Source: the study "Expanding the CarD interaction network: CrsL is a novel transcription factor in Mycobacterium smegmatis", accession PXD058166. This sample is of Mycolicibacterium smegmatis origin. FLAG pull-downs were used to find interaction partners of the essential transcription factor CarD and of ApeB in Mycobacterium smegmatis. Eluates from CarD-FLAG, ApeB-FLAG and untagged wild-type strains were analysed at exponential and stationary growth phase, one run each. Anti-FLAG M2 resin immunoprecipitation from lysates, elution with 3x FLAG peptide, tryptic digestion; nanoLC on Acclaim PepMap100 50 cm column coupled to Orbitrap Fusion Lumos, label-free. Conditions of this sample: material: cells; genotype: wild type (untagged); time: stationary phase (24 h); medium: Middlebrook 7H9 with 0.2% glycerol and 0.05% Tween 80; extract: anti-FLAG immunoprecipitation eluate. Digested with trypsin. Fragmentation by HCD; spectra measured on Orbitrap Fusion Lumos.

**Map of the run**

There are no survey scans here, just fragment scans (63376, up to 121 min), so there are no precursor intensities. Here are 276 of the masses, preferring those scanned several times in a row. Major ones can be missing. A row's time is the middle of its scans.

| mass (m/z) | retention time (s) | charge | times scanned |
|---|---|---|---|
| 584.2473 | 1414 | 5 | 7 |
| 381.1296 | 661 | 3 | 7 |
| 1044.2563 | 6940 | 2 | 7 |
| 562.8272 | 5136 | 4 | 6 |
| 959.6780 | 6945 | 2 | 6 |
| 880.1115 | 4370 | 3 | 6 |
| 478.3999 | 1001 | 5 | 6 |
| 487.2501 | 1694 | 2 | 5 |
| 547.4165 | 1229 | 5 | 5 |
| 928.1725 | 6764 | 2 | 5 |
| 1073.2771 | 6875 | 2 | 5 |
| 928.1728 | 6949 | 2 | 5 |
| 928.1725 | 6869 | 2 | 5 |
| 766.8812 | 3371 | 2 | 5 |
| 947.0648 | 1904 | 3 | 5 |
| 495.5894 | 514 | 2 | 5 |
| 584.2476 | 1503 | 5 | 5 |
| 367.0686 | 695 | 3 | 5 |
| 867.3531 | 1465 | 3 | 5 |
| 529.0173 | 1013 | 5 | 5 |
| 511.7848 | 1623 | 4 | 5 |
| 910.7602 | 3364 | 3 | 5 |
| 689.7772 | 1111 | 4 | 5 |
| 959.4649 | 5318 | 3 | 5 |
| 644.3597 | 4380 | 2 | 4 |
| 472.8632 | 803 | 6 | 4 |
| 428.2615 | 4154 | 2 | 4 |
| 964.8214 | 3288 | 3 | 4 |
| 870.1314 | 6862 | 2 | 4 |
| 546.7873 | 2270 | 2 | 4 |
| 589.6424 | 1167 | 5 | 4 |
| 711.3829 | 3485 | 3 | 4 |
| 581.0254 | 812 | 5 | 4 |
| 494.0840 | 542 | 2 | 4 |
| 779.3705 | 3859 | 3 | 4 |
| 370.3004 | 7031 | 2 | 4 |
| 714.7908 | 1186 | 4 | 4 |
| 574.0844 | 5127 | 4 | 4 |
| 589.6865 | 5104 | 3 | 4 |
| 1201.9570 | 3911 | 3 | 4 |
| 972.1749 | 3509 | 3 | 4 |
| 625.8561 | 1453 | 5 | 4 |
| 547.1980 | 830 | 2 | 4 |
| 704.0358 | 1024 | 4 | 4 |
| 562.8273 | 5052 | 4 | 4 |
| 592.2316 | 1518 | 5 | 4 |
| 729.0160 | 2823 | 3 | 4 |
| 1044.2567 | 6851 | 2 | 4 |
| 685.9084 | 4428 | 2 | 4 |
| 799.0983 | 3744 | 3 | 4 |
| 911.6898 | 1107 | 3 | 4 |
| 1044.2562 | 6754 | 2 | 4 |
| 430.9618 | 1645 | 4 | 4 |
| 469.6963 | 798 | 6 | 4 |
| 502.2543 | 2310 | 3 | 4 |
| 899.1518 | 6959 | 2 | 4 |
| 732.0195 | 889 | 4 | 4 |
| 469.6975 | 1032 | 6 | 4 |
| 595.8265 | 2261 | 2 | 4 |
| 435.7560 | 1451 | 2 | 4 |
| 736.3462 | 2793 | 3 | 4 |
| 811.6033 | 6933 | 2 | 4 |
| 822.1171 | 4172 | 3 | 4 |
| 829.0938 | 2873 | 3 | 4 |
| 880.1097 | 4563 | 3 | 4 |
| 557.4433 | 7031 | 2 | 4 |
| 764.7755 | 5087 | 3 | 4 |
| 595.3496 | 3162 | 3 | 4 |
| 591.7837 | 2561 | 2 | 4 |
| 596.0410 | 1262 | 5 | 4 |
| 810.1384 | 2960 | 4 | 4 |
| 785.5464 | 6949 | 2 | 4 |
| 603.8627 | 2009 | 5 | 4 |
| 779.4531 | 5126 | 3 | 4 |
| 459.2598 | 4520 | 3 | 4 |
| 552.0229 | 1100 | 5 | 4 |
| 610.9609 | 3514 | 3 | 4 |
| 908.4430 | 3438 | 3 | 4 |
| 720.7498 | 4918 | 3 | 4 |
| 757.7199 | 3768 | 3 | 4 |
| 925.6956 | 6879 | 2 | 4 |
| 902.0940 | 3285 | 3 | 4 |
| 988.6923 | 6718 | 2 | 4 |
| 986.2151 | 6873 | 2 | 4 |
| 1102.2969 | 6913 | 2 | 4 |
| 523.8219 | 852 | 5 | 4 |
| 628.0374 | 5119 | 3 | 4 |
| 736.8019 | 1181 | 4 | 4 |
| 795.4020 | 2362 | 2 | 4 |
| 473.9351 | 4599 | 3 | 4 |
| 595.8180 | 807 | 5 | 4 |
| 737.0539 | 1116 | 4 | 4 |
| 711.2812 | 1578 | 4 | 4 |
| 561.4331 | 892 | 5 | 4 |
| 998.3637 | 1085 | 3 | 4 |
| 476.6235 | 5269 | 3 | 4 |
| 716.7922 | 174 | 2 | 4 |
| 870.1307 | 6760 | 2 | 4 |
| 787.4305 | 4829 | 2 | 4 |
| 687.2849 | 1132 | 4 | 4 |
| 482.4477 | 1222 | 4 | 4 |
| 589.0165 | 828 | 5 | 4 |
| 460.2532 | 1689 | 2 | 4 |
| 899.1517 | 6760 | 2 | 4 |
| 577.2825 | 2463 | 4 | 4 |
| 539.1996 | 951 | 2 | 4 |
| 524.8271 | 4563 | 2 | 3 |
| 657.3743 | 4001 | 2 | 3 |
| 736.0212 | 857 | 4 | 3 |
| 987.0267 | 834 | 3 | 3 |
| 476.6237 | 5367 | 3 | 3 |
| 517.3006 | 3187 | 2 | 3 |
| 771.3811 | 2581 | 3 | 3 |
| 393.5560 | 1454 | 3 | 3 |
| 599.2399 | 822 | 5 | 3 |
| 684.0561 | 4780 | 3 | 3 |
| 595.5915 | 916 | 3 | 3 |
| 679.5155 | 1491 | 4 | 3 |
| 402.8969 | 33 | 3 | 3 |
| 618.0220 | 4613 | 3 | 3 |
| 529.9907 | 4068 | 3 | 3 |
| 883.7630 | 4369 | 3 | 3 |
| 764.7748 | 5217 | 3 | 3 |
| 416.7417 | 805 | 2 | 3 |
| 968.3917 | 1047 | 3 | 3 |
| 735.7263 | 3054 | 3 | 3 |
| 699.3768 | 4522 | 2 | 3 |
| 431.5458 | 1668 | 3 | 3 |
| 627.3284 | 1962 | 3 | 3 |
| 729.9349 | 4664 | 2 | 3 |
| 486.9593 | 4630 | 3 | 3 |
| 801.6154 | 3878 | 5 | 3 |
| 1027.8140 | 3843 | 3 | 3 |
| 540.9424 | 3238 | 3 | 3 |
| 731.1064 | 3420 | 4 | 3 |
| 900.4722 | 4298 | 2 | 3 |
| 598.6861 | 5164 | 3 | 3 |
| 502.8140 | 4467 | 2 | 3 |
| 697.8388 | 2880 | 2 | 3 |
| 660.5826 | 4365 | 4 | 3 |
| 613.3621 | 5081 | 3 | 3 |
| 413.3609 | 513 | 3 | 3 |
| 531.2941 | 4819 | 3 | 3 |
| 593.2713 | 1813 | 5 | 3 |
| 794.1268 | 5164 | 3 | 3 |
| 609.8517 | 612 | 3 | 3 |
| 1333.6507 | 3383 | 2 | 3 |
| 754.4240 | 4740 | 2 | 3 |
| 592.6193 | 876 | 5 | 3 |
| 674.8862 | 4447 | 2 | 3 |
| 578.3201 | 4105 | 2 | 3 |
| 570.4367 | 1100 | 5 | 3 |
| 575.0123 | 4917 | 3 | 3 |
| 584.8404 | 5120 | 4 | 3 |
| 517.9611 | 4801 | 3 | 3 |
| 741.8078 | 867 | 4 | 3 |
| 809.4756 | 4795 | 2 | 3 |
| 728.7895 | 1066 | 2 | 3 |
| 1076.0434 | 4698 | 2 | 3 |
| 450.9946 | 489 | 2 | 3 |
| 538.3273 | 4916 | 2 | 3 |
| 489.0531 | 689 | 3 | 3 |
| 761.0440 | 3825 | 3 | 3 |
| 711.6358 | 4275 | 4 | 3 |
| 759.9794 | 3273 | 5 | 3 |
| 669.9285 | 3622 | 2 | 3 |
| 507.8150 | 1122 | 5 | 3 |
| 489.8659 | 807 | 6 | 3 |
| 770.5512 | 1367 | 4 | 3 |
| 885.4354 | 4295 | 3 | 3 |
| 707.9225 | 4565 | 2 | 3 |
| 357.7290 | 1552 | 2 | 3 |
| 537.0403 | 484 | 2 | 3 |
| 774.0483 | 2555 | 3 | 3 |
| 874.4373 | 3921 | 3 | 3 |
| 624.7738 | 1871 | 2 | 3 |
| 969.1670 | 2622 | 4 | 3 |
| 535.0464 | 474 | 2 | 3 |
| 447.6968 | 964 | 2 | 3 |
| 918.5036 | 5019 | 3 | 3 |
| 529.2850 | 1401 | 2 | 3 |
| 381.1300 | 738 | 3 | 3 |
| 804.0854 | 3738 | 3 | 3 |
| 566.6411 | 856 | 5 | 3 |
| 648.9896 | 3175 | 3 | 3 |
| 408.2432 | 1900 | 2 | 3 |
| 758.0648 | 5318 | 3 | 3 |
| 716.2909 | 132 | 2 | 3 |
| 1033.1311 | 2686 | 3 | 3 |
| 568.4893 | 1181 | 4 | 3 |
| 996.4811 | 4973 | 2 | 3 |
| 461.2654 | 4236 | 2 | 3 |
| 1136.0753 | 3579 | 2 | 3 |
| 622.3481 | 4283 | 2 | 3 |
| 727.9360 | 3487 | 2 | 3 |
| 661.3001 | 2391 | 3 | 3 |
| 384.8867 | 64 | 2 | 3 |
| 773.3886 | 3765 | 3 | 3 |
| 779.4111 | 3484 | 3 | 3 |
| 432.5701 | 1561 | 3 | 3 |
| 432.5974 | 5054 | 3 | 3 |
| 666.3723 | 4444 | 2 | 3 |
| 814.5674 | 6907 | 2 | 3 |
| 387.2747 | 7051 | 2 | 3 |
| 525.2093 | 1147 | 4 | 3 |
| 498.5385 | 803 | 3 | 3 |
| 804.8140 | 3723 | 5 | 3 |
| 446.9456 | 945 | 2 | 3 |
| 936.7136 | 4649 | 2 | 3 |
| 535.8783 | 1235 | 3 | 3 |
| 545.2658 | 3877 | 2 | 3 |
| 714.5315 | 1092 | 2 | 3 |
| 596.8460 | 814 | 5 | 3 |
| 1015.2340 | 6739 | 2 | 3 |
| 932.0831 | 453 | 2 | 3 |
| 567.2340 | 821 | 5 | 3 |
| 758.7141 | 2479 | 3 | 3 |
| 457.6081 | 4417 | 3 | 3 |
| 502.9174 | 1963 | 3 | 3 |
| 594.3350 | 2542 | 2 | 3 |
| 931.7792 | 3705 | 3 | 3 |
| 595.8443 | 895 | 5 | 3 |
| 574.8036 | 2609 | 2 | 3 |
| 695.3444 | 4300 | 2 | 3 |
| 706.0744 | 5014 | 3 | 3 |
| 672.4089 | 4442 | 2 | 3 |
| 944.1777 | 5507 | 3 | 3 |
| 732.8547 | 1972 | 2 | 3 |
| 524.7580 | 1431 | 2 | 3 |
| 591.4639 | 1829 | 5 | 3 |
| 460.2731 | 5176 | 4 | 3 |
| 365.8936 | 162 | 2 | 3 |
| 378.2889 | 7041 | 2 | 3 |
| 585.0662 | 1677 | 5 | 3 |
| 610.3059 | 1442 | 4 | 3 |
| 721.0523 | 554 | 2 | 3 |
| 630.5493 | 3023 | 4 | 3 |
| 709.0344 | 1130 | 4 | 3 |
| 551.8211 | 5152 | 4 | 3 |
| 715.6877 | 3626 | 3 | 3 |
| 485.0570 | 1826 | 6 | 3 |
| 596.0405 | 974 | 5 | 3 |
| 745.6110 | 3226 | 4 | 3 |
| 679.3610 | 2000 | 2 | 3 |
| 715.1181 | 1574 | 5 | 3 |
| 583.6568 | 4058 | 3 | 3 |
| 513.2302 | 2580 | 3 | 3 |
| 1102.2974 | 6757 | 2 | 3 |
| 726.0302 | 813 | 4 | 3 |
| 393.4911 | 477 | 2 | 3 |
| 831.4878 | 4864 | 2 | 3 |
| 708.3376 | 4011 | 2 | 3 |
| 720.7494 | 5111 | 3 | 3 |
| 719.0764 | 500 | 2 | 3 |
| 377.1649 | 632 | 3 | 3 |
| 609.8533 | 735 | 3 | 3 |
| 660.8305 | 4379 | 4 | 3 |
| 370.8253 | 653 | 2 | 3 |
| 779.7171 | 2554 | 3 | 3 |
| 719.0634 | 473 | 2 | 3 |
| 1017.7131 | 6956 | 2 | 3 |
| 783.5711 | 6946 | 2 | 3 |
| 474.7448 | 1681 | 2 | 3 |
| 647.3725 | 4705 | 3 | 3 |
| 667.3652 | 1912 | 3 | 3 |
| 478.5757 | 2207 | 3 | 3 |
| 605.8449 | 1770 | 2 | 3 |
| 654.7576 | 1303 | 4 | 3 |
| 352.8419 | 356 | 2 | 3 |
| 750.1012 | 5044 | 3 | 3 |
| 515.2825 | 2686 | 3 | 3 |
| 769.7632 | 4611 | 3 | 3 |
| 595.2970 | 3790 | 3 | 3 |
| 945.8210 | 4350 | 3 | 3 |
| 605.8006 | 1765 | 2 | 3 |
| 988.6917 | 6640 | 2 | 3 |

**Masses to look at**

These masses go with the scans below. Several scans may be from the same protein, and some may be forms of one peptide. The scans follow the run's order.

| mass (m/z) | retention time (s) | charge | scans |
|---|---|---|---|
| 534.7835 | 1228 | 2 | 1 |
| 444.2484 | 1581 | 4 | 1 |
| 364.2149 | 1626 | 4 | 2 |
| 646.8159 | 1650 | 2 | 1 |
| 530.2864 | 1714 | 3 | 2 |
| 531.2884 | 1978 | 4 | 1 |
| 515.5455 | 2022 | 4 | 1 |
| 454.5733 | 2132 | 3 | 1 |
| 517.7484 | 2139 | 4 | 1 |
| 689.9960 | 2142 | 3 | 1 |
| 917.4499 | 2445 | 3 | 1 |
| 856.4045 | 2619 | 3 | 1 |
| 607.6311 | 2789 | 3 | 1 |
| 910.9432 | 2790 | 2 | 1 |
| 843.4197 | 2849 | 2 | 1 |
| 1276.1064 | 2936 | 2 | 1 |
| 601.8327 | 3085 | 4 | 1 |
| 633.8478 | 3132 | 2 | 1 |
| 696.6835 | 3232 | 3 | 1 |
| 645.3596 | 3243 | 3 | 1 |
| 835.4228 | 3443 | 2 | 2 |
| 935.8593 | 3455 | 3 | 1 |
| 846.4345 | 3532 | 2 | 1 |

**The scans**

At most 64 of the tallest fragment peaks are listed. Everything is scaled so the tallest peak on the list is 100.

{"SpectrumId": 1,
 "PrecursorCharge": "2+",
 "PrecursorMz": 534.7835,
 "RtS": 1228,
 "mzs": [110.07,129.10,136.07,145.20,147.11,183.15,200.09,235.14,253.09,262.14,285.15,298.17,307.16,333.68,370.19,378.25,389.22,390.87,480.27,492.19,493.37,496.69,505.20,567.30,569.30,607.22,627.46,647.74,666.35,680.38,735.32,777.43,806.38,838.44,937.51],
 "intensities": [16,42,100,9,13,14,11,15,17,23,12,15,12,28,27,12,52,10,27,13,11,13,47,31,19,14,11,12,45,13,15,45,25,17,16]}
Assignments:
480.27: y4
567.30: y5 +S
680.38: y6 +L
777.43: y7 +P
389.22: y7^2
298.17: int PLS
110.07: immonium H
136.07: immonium Y
Candidate: GAYPLSPAHR - high, 90%
From: Glycerol-3-phosphate dehydrogenase (MSMEG_6761, A0R730)
Likely also present: SARTEPPVVPPAEPR/3 at m/z 534.96, with y5 569.30, y6 666.35, b8 838.44, b9 937.51

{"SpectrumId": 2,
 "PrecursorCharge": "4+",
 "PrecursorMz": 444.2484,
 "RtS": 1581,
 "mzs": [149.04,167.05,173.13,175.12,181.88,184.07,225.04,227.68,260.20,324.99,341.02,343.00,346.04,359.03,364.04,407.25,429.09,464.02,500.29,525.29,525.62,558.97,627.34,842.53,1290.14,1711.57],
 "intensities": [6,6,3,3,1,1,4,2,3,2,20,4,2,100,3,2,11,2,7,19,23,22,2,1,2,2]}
Assignments:
175.12: y1 +R
407.25: y8^2
500.29: y10^2 +GE
525.29: y15^3
558.97: y16^3 +T
627.34: y12-NH3^2
173.13: a2
525.62: y15^3 M+1
Candidate: VTGFVRDGERVAGVGVR - high, 90%
From: Glycerol-3-phosphate dehydrogenase (MSMEG_6761, A0R730)

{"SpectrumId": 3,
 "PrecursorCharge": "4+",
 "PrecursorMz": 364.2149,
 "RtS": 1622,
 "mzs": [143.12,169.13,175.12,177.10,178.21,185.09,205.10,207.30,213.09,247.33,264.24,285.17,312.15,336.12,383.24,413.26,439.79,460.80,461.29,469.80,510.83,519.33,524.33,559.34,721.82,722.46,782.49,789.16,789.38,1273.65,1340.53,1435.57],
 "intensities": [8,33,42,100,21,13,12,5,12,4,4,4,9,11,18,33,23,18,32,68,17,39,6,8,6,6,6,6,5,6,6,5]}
Assignments:
175.12: y1 +R
413.26: y7^2
469.80: y8^2 +L
519.33: y9^2 +V
205.10: b2 +GF
524.33: y4-NH3
461.29: y8-NH3^2
510.83: y9-NH3^2
177.10: a2
185.09: int DP-CO
213.09: int DP
285.17: int GAR
312.15: int DPV
Candidate: GFDPVLGARPLRR - high, 90%
From: ATP-dependent Clp protease ATP-binding subunit ClpC1 (clpC1, A0R574)

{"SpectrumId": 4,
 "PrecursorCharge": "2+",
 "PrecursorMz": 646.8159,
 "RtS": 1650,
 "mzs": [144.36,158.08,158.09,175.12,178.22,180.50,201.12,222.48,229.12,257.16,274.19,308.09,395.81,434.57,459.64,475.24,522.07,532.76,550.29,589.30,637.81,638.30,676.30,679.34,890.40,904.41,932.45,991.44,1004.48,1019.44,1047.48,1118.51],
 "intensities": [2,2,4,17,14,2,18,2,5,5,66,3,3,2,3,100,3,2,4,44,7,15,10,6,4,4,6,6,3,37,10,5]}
Assignments:
175.12: y1 +R
274.19: y2 +V
550.29: y4 +FE
679.34: y5 +E
475.24: y8^2 +GGR
532.76: y9^2 +D
589.30: y10^2 +L
229.12: b2 +DL
890.40: b8
1019.44: b9 +E
1118.51: b10 +V
158.09: y1-NH3
257.16: y2-NH3
932.45: y8-NH3
1047.48: y9-NH3
201.12: a2
991.44: a9
637.81: parent-H2O^2
638.30: parent-NH3^2
Candidate: DLDGGREFEVR - very high, 99%
From: Glycerol-3-phosphate dehydrogenase (MSMEG_6761, A0R730)

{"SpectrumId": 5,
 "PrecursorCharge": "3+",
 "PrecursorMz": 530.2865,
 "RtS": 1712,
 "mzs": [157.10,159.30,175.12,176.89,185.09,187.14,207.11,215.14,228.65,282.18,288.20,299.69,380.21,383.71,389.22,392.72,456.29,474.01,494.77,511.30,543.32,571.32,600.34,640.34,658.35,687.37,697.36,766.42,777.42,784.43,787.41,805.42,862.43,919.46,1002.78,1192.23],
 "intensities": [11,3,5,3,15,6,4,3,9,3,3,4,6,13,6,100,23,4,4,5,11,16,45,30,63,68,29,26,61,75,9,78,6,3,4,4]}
Assignments:
175.12: y1 +R
288.20: y2 +I
456.29: y4 +PA
228.65: y4^2
543.32: y5 +S
600.34: y6 +G
687.37: y7 +S
784.43: y8 +P
392.72: y8^2
571.32: b5
658.35: b6 +S
805.42: b7 +F
766.42: y8-H2O
383.71: y8-H2O^2
640.34: b6-H2O
787.41: b7-H2O
777.42: a7
157.10: int PS-CO
185.09: int PS
187.14: int TL-CO
215.14: int TL
282.18: int PAI
Candidate: ARTLESFPSGSPAIR - very high, 99%
From: Glycerol-3-phosphate dehydrogenase (MSMEG_6761, A0R730)

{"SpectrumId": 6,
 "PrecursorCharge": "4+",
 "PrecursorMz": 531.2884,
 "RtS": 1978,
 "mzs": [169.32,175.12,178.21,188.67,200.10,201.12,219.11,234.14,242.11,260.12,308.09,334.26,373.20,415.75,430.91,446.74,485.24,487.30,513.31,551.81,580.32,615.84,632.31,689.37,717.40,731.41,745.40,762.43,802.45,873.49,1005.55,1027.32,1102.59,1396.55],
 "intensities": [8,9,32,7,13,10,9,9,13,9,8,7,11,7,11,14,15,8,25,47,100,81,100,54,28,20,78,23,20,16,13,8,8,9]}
Assignments:
234.14: y2 +SK
762.43: y7
1005.55: y10 +SGV
551.81: y11^2 +P
580.32: y12^2 +G
615.84: y13^2 +A
689.37: y14^2 +F
485.24: b5
632.31: b6 +F
745.40: b7 +I
373.20: b7^2
446.74: b8^2 +F
717.40: a7
201.12: int LS
219.11: int FA
242.11: int PSG
Candidate: RPSGSFIFAGPSGVGKTELSK - high, 90%
From: ATP-dependent Clp protease ATP-binding subunit ClpC1 (clpC1, A0R574)

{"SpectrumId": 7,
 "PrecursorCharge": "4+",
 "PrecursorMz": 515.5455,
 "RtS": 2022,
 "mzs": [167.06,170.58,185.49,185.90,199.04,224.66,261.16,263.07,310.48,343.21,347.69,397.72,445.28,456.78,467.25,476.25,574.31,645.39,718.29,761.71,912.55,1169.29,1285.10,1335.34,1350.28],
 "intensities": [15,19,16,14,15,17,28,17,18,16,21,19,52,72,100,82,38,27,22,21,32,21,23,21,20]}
Assignments:
261.16: y3 +GGK
445.28: y5 +IA
645.39: y7 +TV
912.55: y10 +PGL
456.78: y10^2
347.69: b6^2
476.25: b9^2 +VAS
574.31: b11^2 +PV
467.25: b9-H2O^2
Candidate: LSREHAVASPVPGLTVIAGGK - high, 90%
From: Glycerol-3-phosphate dehydrogenase (MSMEG_6761, A0R730)

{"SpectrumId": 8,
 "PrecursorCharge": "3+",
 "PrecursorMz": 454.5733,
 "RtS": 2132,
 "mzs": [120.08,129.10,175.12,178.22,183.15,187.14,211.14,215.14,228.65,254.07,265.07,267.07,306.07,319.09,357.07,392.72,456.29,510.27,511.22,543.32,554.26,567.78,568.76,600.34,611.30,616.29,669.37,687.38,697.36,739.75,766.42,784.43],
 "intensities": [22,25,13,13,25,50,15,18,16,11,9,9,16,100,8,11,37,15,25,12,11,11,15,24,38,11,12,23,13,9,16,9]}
Compared with scan 5, the neutral mass is about 227.14 Da lighter. Shared peaks include that scan's y1, y4, y4^2, y5, y6, y7, y8 and y8^2.
Assignments:
175.12: y1 +R
456.29: y4 +PAI
228.65: y4^2
543.32: y5 +S
600.34: y6 +G
687.38: y7 +S
784.43: y8 +P
392.72: y8^2
215.14: b2 +TL
669.37: y7-H2O
766.42: y8-H2O
187.14: a2
120.08: immonium F
Candidate: TLESFPSGSPAIR - very high, 99%
From: Glycerol-3-phosphate dehydrogenase (MSMEG_6761, A0R730)

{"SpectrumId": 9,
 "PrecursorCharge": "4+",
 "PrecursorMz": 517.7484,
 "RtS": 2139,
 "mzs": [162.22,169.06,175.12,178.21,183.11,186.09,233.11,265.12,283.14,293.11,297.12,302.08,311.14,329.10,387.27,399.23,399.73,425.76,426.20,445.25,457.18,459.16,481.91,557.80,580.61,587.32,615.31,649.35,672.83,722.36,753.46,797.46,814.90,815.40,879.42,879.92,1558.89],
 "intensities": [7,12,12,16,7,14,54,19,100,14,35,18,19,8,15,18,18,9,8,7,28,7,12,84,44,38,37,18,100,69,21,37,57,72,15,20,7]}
Assignments:
175.12: y1 +R
387.27: y3 +LV
649.35: y5 +MM
557.80: y9^2
615.31: y10^2 +D
672.83: y11^2 +D
722.36: y12^2 +V
481.91: y12^3
814.90: y14^2 +GQ
879.42: y15^2 +E
311.14: b2 +FY
283.14: a2
186.09: int GQ
265.12: int YE-CO
293.11: int YE
815.40: y14^2 M+1
879.92: y15^2 M+1
Candidate: FYEGQVDDARHTMMLVR - very high, 99%
From: Glycerol-3-phosphate dehydrogenase (MSMEG_6761, A0R730)

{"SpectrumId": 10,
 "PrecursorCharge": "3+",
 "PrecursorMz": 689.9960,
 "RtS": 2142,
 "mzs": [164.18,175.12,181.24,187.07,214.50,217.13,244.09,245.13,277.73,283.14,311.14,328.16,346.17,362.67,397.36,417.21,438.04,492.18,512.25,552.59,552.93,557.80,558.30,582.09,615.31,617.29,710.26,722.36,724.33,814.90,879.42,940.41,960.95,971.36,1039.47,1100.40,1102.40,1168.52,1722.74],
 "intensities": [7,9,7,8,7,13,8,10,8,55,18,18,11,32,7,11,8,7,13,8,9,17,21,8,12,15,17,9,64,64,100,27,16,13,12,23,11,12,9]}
The same neutral mass as scan 9, at another charge and at about the same time. Recurring here: that scan's b2, y1, y9^2, y10^2, y12^2, y14^2 and y15^2.
Assignments:
175.12: y1 +R
557.80: y9^2
615.31: y10^2 +D
722.36: y12^2 +VD
814.90: y14^2 +GQ
879.42: y15^2 +E
960.95: y16^2 +Y
311.14: b2 +FY
283.14: a2
187.07: int EG
558.30: y9^2 M+1
Candidate: FYEGQVDDARHTMMLVR - very high, 99%
From: Glycerol-3-phosphate dehydrogenase (MSMEG_6761, A0R730)
Likely also present: AHPDC(+57.02)EFGGEPFTAAEVTDPDEHAR/4 at m/z 689.55, with y4 512.25, b6 710.26, y6 724.33, y8 940.41, b9 971.36, y9 1039.47, b10 1100.40, y10 1168.52

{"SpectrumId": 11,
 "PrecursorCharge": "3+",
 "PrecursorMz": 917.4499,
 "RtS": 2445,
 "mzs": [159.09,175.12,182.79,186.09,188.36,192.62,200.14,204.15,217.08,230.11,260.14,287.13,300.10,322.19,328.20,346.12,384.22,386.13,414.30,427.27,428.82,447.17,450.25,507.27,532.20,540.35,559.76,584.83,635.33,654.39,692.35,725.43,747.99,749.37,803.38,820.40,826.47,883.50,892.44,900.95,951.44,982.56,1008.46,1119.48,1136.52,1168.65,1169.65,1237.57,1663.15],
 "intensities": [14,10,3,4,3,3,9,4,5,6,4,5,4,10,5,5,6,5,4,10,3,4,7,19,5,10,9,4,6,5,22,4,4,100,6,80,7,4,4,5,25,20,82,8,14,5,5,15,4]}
Assignments:
175.12: y1 +R
322.19: y2 +F
450.25: y3 +Q
507.27: y4 +G
635.33: y5 +Q
692.35: y6 +G
749.37: y7 +G
820.40: y8 +A
951.44: y9 +M
1008.46: y10 +G
1136.52: y11 +Q
1237.57: y12 +T
200.14: b2 +AK
328.20: b3 +Q
427.27: b4 +V
540.35: b5 +I
654.39: b6 +N
725.43: b7 +A
826.47: b8 +T
883.50: b9 +G
982.56: b10 +V
1168.65: b11 +W
584.83: b11^2
803.38: y8-NH3
186.09: int NA
217.08: int TD
230.11: int TQ
287.13: int NAT
346.12: int TDE
447.17: int TDET
532.20: int WTDE
159.09: immonium W
1169.65: b11 M+1
Candidate: AKQVINATGVWTDETQGMAGGQGQFR - very high, 99%
From: Glycerol-3-phosphate dehydrogenase (MSMEG_6761, A0R730)

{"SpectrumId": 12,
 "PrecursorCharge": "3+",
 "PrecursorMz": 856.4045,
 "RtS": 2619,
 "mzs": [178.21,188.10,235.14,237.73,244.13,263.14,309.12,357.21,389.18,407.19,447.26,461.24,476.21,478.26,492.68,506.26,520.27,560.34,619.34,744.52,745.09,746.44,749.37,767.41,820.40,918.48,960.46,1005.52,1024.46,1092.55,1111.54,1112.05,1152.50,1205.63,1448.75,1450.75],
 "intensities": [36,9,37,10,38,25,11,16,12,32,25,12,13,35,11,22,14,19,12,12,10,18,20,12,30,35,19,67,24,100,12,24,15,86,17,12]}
Assignments:
749.37: y7
820.40: y8 +A
1024.46: y10 +GM(+15.99)
1152.50: y11 +Q
960.46: y10-CH4SO
Candidate: QVINATGVWTDETQGM(+15.99)AGGQGQFR - low, 60%
From: Glycerol-3-phosphate dehydrogenase (MSMEG_6761, A0R730), if the peptide is right

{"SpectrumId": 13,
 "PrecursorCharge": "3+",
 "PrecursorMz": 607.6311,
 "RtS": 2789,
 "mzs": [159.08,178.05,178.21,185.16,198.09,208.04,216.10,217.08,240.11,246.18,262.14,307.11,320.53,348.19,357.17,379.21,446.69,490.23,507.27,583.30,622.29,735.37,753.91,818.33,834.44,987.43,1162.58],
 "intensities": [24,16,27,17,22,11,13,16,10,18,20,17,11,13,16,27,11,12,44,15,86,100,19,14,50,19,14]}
Assignments:
379.21: y3 +FGR
507.27: y4 +Q
622.29: y5 +D
735.37: y6 +L
834.44: y7 +V
987.43: b11
490.23: y4-NH3
216.10: a3
217.08: int ES
357.17: int LDQ
Candidate: GGESGNPSTSLVLDQFGR - high, 90%
From: ATP-dependent Clp protease ATP-binding subunit ClpC1 (clpC1, A0R574)

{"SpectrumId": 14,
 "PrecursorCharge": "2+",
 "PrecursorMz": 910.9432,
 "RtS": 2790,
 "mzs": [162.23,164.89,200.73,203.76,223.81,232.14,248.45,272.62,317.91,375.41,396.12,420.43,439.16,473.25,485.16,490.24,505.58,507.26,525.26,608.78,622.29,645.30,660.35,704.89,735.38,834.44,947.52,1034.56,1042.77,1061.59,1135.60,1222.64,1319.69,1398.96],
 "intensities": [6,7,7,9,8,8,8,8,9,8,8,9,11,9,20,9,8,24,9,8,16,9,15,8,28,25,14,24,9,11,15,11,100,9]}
The same neutral mass as scan 13, at another charge and at about the same time. Shared peaks include that scan's y4, y5, y6 and y7.
Assignments:
232.14: y2 +GR
507.26: y4 +QF
622.29: y5 +D
735.38: y6 +L
834.44: y7 +V
947.52: y8 +L
1034.56: y9 +S
1135.60: y10 +T
1222.64: y11 +S
1319.69: y12 +P
660.35: y12^2
490.24: y4-NH3
485.16: b6-NH3
Candidate: GGESGNPSTSLVLDQFGR - very high, 99%
From: ATP-dependent Clp protease ATP-binding subunit ClpC1 (clpC1, A0R574)

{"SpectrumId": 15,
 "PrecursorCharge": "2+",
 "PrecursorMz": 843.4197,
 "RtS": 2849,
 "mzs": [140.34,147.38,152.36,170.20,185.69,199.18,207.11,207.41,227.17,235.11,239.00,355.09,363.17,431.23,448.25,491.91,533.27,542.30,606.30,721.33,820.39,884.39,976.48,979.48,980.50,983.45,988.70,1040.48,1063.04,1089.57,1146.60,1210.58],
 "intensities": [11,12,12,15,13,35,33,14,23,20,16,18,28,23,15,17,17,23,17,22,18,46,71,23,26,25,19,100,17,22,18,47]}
Assignments:
606.30: y6
721.33: y7 +D
884.39: y8 +Y
983.45: y9 +V
1040.48: y10 +G
1210.58: y12 +GI
235.11: b2 +AY
363.17: b4 +AG
533.27: b6 +LG
542.30: y6-CH4SO
820.39: y8-CH4SO
976.48: y10-CH4SO
1089.57: y11-CH4SO
207.11: a2
Candidate: AYAGLGIGVYDVM(+15.99)GAGR - very high, 99%
From: Glycerol-3-phosphate dehydrogenase (MSMEG_6761, A0R730)

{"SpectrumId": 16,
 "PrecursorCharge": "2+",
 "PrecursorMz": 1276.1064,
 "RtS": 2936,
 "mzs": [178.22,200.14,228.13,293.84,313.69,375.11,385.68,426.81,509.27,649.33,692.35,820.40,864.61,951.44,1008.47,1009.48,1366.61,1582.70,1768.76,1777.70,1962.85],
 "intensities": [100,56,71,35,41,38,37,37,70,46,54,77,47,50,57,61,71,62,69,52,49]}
Compared with scan 11, this peptide measures about 199.13 Da lighter. Shared peaks include scan 11's y6, y8, y9 and y10. Moved by the same mass: that scan's b4 to 228.13 (b2 here).
Assignments:
692.35: y6
820.40: y8 +AG
951.44: y9 +M
1008.47: y10 +G
1366.61: y13 +ETQ
1582.70: y15 +TD
1768.76: y16 +W
228.13: b2 +QV
509.27: b5-NH3
200.14: a2
1009.48: y10 M+1
Candidate: QVINATGVWTDETQGMAGGQGQFR - high, 90%
From: Glycerol-3-phosphate dehydrogenase (MSMEG_6761, A0R730)

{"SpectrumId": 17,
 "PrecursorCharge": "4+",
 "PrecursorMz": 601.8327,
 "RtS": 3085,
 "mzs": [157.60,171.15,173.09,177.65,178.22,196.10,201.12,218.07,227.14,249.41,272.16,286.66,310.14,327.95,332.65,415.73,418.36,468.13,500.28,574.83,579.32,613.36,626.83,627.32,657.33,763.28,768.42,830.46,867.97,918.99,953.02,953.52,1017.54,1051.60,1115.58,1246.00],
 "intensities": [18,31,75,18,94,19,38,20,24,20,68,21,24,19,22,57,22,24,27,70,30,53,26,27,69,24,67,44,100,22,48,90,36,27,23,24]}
Assignments:
830.46: y7
415.73: y7^2
1115.58: y10 +GEV
626.83: y11^2 +H
768.42: y14^2 +AIV
867.97: y16^2 +AQ
953.02: y18^2 +GL
1017.54: y19^2 +E
173.09: b2 +TA
272.16: b3 +V
953.52: y18^2 M+1
Candidate: TAVVEGLAQAIVHGEVPETLKDK - high, 90%
From: ATP-dependent Clp protease ATP-binding subunit ClpC1 (clpC1, A0R574)

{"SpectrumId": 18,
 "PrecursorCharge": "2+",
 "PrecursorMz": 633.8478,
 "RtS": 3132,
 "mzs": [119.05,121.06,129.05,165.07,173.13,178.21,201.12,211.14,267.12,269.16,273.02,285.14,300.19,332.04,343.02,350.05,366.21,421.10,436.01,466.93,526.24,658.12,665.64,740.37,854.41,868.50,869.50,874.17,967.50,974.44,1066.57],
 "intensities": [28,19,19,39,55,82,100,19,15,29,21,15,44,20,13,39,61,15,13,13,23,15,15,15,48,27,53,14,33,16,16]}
Assignments:
269.16: y2 +HL
366.21: y3 +P
526.24: y4 +C(+57.02)
740.37: y6 +TL
854.41: y7 +N
967.50: y8 +L
1066.57: y9 +V
201.12: b2 +SL
300.19: b3 +V
173.13: a2
Candidate: SLVLNTLC(+57.02)PHL - very high, 99%
From: Glycerol-3-phosphate dehydrogenase (MSMEG_6761, A0R730)

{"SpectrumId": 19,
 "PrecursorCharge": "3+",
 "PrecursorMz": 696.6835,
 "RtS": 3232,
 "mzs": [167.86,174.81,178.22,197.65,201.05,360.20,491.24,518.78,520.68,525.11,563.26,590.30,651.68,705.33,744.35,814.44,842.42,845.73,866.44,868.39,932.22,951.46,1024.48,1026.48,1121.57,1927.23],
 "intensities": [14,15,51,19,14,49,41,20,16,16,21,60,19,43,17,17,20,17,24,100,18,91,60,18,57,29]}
Assignments:
360.20: y4
491.24: y5 +M
590.30: y6 +V
705.33: y7 +D
868.39: y8 +Y
1024.48: y10 +GV
951.46: b9
1121.57: b11 +IG
Candidate: FDRAYAGLGIGVYDVMGAGR - high, 90%
From: Glycerol-3-phosphate dehydrogenase (MSMEG_6761, A0R730)

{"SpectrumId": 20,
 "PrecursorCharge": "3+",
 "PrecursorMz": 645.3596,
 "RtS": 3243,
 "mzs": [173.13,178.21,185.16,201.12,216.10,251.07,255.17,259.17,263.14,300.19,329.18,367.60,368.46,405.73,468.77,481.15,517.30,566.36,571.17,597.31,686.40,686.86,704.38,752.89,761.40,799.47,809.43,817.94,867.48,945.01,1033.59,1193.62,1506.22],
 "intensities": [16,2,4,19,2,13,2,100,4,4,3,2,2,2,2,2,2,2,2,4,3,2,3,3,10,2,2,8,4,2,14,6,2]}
Against scan 18, the neutral mass is about 667.38 Da heavier. Recurring here: that scan's b2 and b3. Moved by the same mass: scan 18's y3 to 1033.59 (y9 here), y4 to 1193.62 (y10 here).
Assignments:
263.14: y2 +PF
686.40: y6
799.47: y7 +L
468.77: y8^2 +H
1033.59: y9 +P
517.30: y9^2
1193.62: y10 +C(+57.02)
597.31: y10^2
704.38: y12^2 +TL
761.40: y13^2 +N
817.94: y14^2 +L
867.48: y15^2 +V
201.12: b2 +SL
300.19: b3 +V
752.89: y13-NH3^2
809.43: y14-NH3^2
173.13: a2
216.10: int NT
329.18: int LNT
Candidate: SLVLNTLC(+57.02)PHLARPVPF - very high, 99%
From: Glycerol-3-phosphate dehydrogenase (MSMEG_6761, A0R730)

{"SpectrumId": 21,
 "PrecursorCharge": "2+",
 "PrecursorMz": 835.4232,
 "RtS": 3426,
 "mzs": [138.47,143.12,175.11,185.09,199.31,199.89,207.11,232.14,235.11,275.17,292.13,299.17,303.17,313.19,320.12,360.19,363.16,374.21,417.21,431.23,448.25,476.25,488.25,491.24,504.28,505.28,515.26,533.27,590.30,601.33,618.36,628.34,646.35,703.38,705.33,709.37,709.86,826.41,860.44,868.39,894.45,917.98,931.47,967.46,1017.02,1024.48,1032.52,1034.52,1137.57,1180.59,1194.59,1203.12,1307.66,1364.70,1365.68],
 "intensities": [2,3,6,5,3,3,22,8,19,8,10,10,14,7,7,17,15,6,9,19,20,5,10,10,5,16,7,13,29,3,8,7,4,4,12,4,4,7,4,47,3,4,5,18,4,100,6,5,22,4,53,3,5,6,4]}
Compared with scan 15, the neutral mass is about 15.99 Da lighter. Shared peaks include scan 15's b2, b4 and b6. Shifted by that mass: scan 15's y6 to 590.30, y7 to 705.33, y8 to 868.39, y9 to 967.46, y10 to 1024.48.
Assignments:
232.14: y2 +GR
360.19: y4 +GA
491.24: y5 +M
590.30: y6 +V
705.33: y7 +D
868.39: y8 +Y
967.46: y9 +V
1024.48: y10 +G
1137.57: y11 +I
1194.59: y12 +G
1307.66: y13 +L
1364.70: y14 +G
235.11: b2 +AY
363.16: b4 +AG
476.25: b5 +L
533.27: b6 +G
646.35: b7 +I
703.38: b8 +G
709.37: y15-H2O^2
709.86: y15-NH3^2
515.26: b6-H2O
628.34: b7-H2O
207.11: a2
448.25: a5
505.28: a6
618.36: a7
826.41: parent-H2O^2
292.13: int YAG
299.17: int AGLG
Candidate: AYAGLGIGVYDVMGAGR - very high, 99%
From: Glycerol-3-phosphate dehydrogenase (MSMEG_6761, A0R730)

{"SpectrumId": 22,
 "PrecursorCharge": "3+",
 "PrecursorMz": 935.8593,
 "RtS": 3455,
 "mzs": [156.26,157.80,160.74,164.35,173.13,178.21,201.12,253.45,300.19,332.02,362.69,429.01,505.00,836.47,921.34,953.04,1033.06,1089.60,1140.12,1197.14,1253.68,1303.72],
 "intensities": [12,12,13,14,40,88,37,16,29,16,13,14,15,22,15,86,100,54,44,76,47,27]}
Relative to scan 20, the neutral mass is about 871.50 Da heavier. Shared peaks include scan 20's b2 and b3. Moved by the same mass, divided by the ion's charge: that scan's y9^2 to 953.04 (y16^2 here), y10^2 to 1033.06 (y17^2 here), y12^2 to 1140.12 (y19^2 here), y13^2 to 1197.14 (y20^2 here), y14^2 to 1253.68 (y21^2 here).
Assignments:
953.04: y16^2
1033.06: y17^2 +C(+57.02)
1089.60: y18^2 +L
1140.12: y19^2 +T
1197.14: y20^2 +N
1253.68: y21^2 +L
201.12: b2 +SL
300.19: b3 +V
836.47: b15^2
173.13: a2
Candidate: SLVLNTLC(+57.02)PHLARPVPFIYPLQTR - high, 90%
From: Glycerol-3-phosphate dehydrogenase (MSMEG_6761, A0R730)

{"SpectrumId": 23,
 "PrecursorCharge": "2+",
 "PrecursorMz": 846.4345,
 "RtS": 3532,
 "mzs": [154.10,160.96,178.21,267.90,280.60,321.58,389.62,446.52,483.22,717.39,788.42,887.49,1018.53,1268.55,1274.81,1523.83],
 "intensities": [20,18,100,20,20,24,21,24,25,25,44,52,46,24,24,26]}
Assignments:
717.39: y7
788.42: y8 +A
887.49: y9 +V
1018.53: y10 +M
Candidate: VSITDSAMVAAATLADR - high, 90%
From: ATP-dependent Clp protease ATP-binding subunit ClpC1 (clpC1, A0R574)

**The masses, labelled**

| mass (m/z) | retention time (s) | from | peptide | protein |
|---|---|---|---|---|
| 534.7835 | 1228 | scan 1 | GAYPLSPAHR | Glycerol-3-phosphate dehydrogenase (A0R730) |
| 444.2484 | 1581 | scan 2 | VTGFVRDGERVAGVGVR | Glycerol-3-phosphate dehydrogenase (A0R730) |
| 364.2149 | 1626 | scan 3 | GFDPVLGARPLRR | clpC1 |
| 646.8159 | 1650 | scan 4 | DLDGGREFEVR | Glycerol-3-phosphate dehydrogenase (A0R730) |
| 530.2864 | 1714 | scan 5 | ARTLESFPSGSPAIR | Glycerol-3-phosphate dehydrogenase (A0R730) |
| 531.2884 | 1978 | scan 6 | RPSGSFIFAGPSGVGKTELSK | clpC1 |
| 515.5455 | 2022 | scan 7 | LSREHAVASPVPGLTVIAGGK | Glycerol-3-phosphate dehydrogenase (A0R730) |
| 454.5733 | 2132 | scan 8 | TLESFPSGSPAIR | Glycerol-3-phosphate dehydrogenase (A0R730) |
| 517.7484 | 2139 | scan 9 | FYEGQVDDARHTMMLVR | Glycerol-3-phosphate dehydrogenase (A0R730) |
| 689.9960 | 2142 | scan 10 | FYEGQVDDARHTMMLVR | Glycerol-3-phosphate dehydrogenase (A0R730) |
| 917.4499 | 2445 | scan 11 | AKQVINATGVWTDETQGMAGGQGQFR | Glycerol-3-phosphate dehydrogenase (A0R730) |
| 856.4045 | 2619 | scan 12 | QVINATGVWTDETQGM(+15.99)AGGQGQFR (uncertain) | Glycerol-3-phosphate dehydrogenase (A0R730), if the peptide is right |
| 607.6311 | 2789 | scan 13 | GGESGNPSTSLVLDQFGR | clpC1 |
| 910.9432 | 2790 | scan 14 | GGESGNPSTSLVLDQFGR | clpC1 |
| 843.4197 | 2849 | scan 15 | AYAGLGIGVYDVM(+15.99)GAGR | Glycerol-3-phosphate dehydrogenase (A0R730) |
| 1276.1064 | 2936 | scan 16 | QVINATGVWTDETQGMAGGQGQFR | Glycerol-3-phosphate dehydrogenase (A0R730) |
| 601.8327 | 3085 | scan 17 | TAVVEGLAQAIVHGEVPETLKDK | clpC1 |
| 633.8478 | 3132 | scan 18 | SLVLNTLC(+57.02)PHL | Glycerol-3-phosphate dehydrogenase (A0R730) |
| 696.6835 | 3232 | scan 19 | FDRAYAGLGIGVYDVMGAGR | Glycerol-3-phosphate dehydrogenase (A0R730) |
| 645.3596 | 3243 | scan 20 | SLVLNTLC(+57.02)PHLARPVPF | Glycerol-3-phosphate dehydrogenase (A0R730) |
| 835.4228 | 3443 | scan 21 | AYAGLGIGVYDVMGAGR | Glycerol-3-phosphate dehydrogenase (A0R730) |
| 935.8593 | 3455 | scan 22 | SLVLNTLC(+57.02)PHLARPVPFIYPLQTR | Glycerol-3-phosphate dehydrogenase (A0R730) |
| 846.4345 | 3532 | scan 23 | VSITDSAMVAAATLADR | clpC1 |

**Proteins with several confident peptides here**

- Scans 1, 2, 4, 5, 7, 8, 9, 10, 11, 15, 16, 18, 19, 20, 21 and 22: 14 peptides of Glycerol-3-phosphate dehydrogenase (MSMEG_6761, A0R730). These scans cover residues 4-13, 93-136, 148-162, 167-183, 198-251 and 355-375 of its 568 residues. Scan 12 may belong here too.
- Scans 3, 6, 13, 14, 17 and 23: 5 peptides of ATP-dependent Clp protease ATP-binding subunit ClpC1 (clpC1, A0R574). These scans cover residues 159-176, 223-245, 372-388, 544-564 and 763-775 of its 848 residues.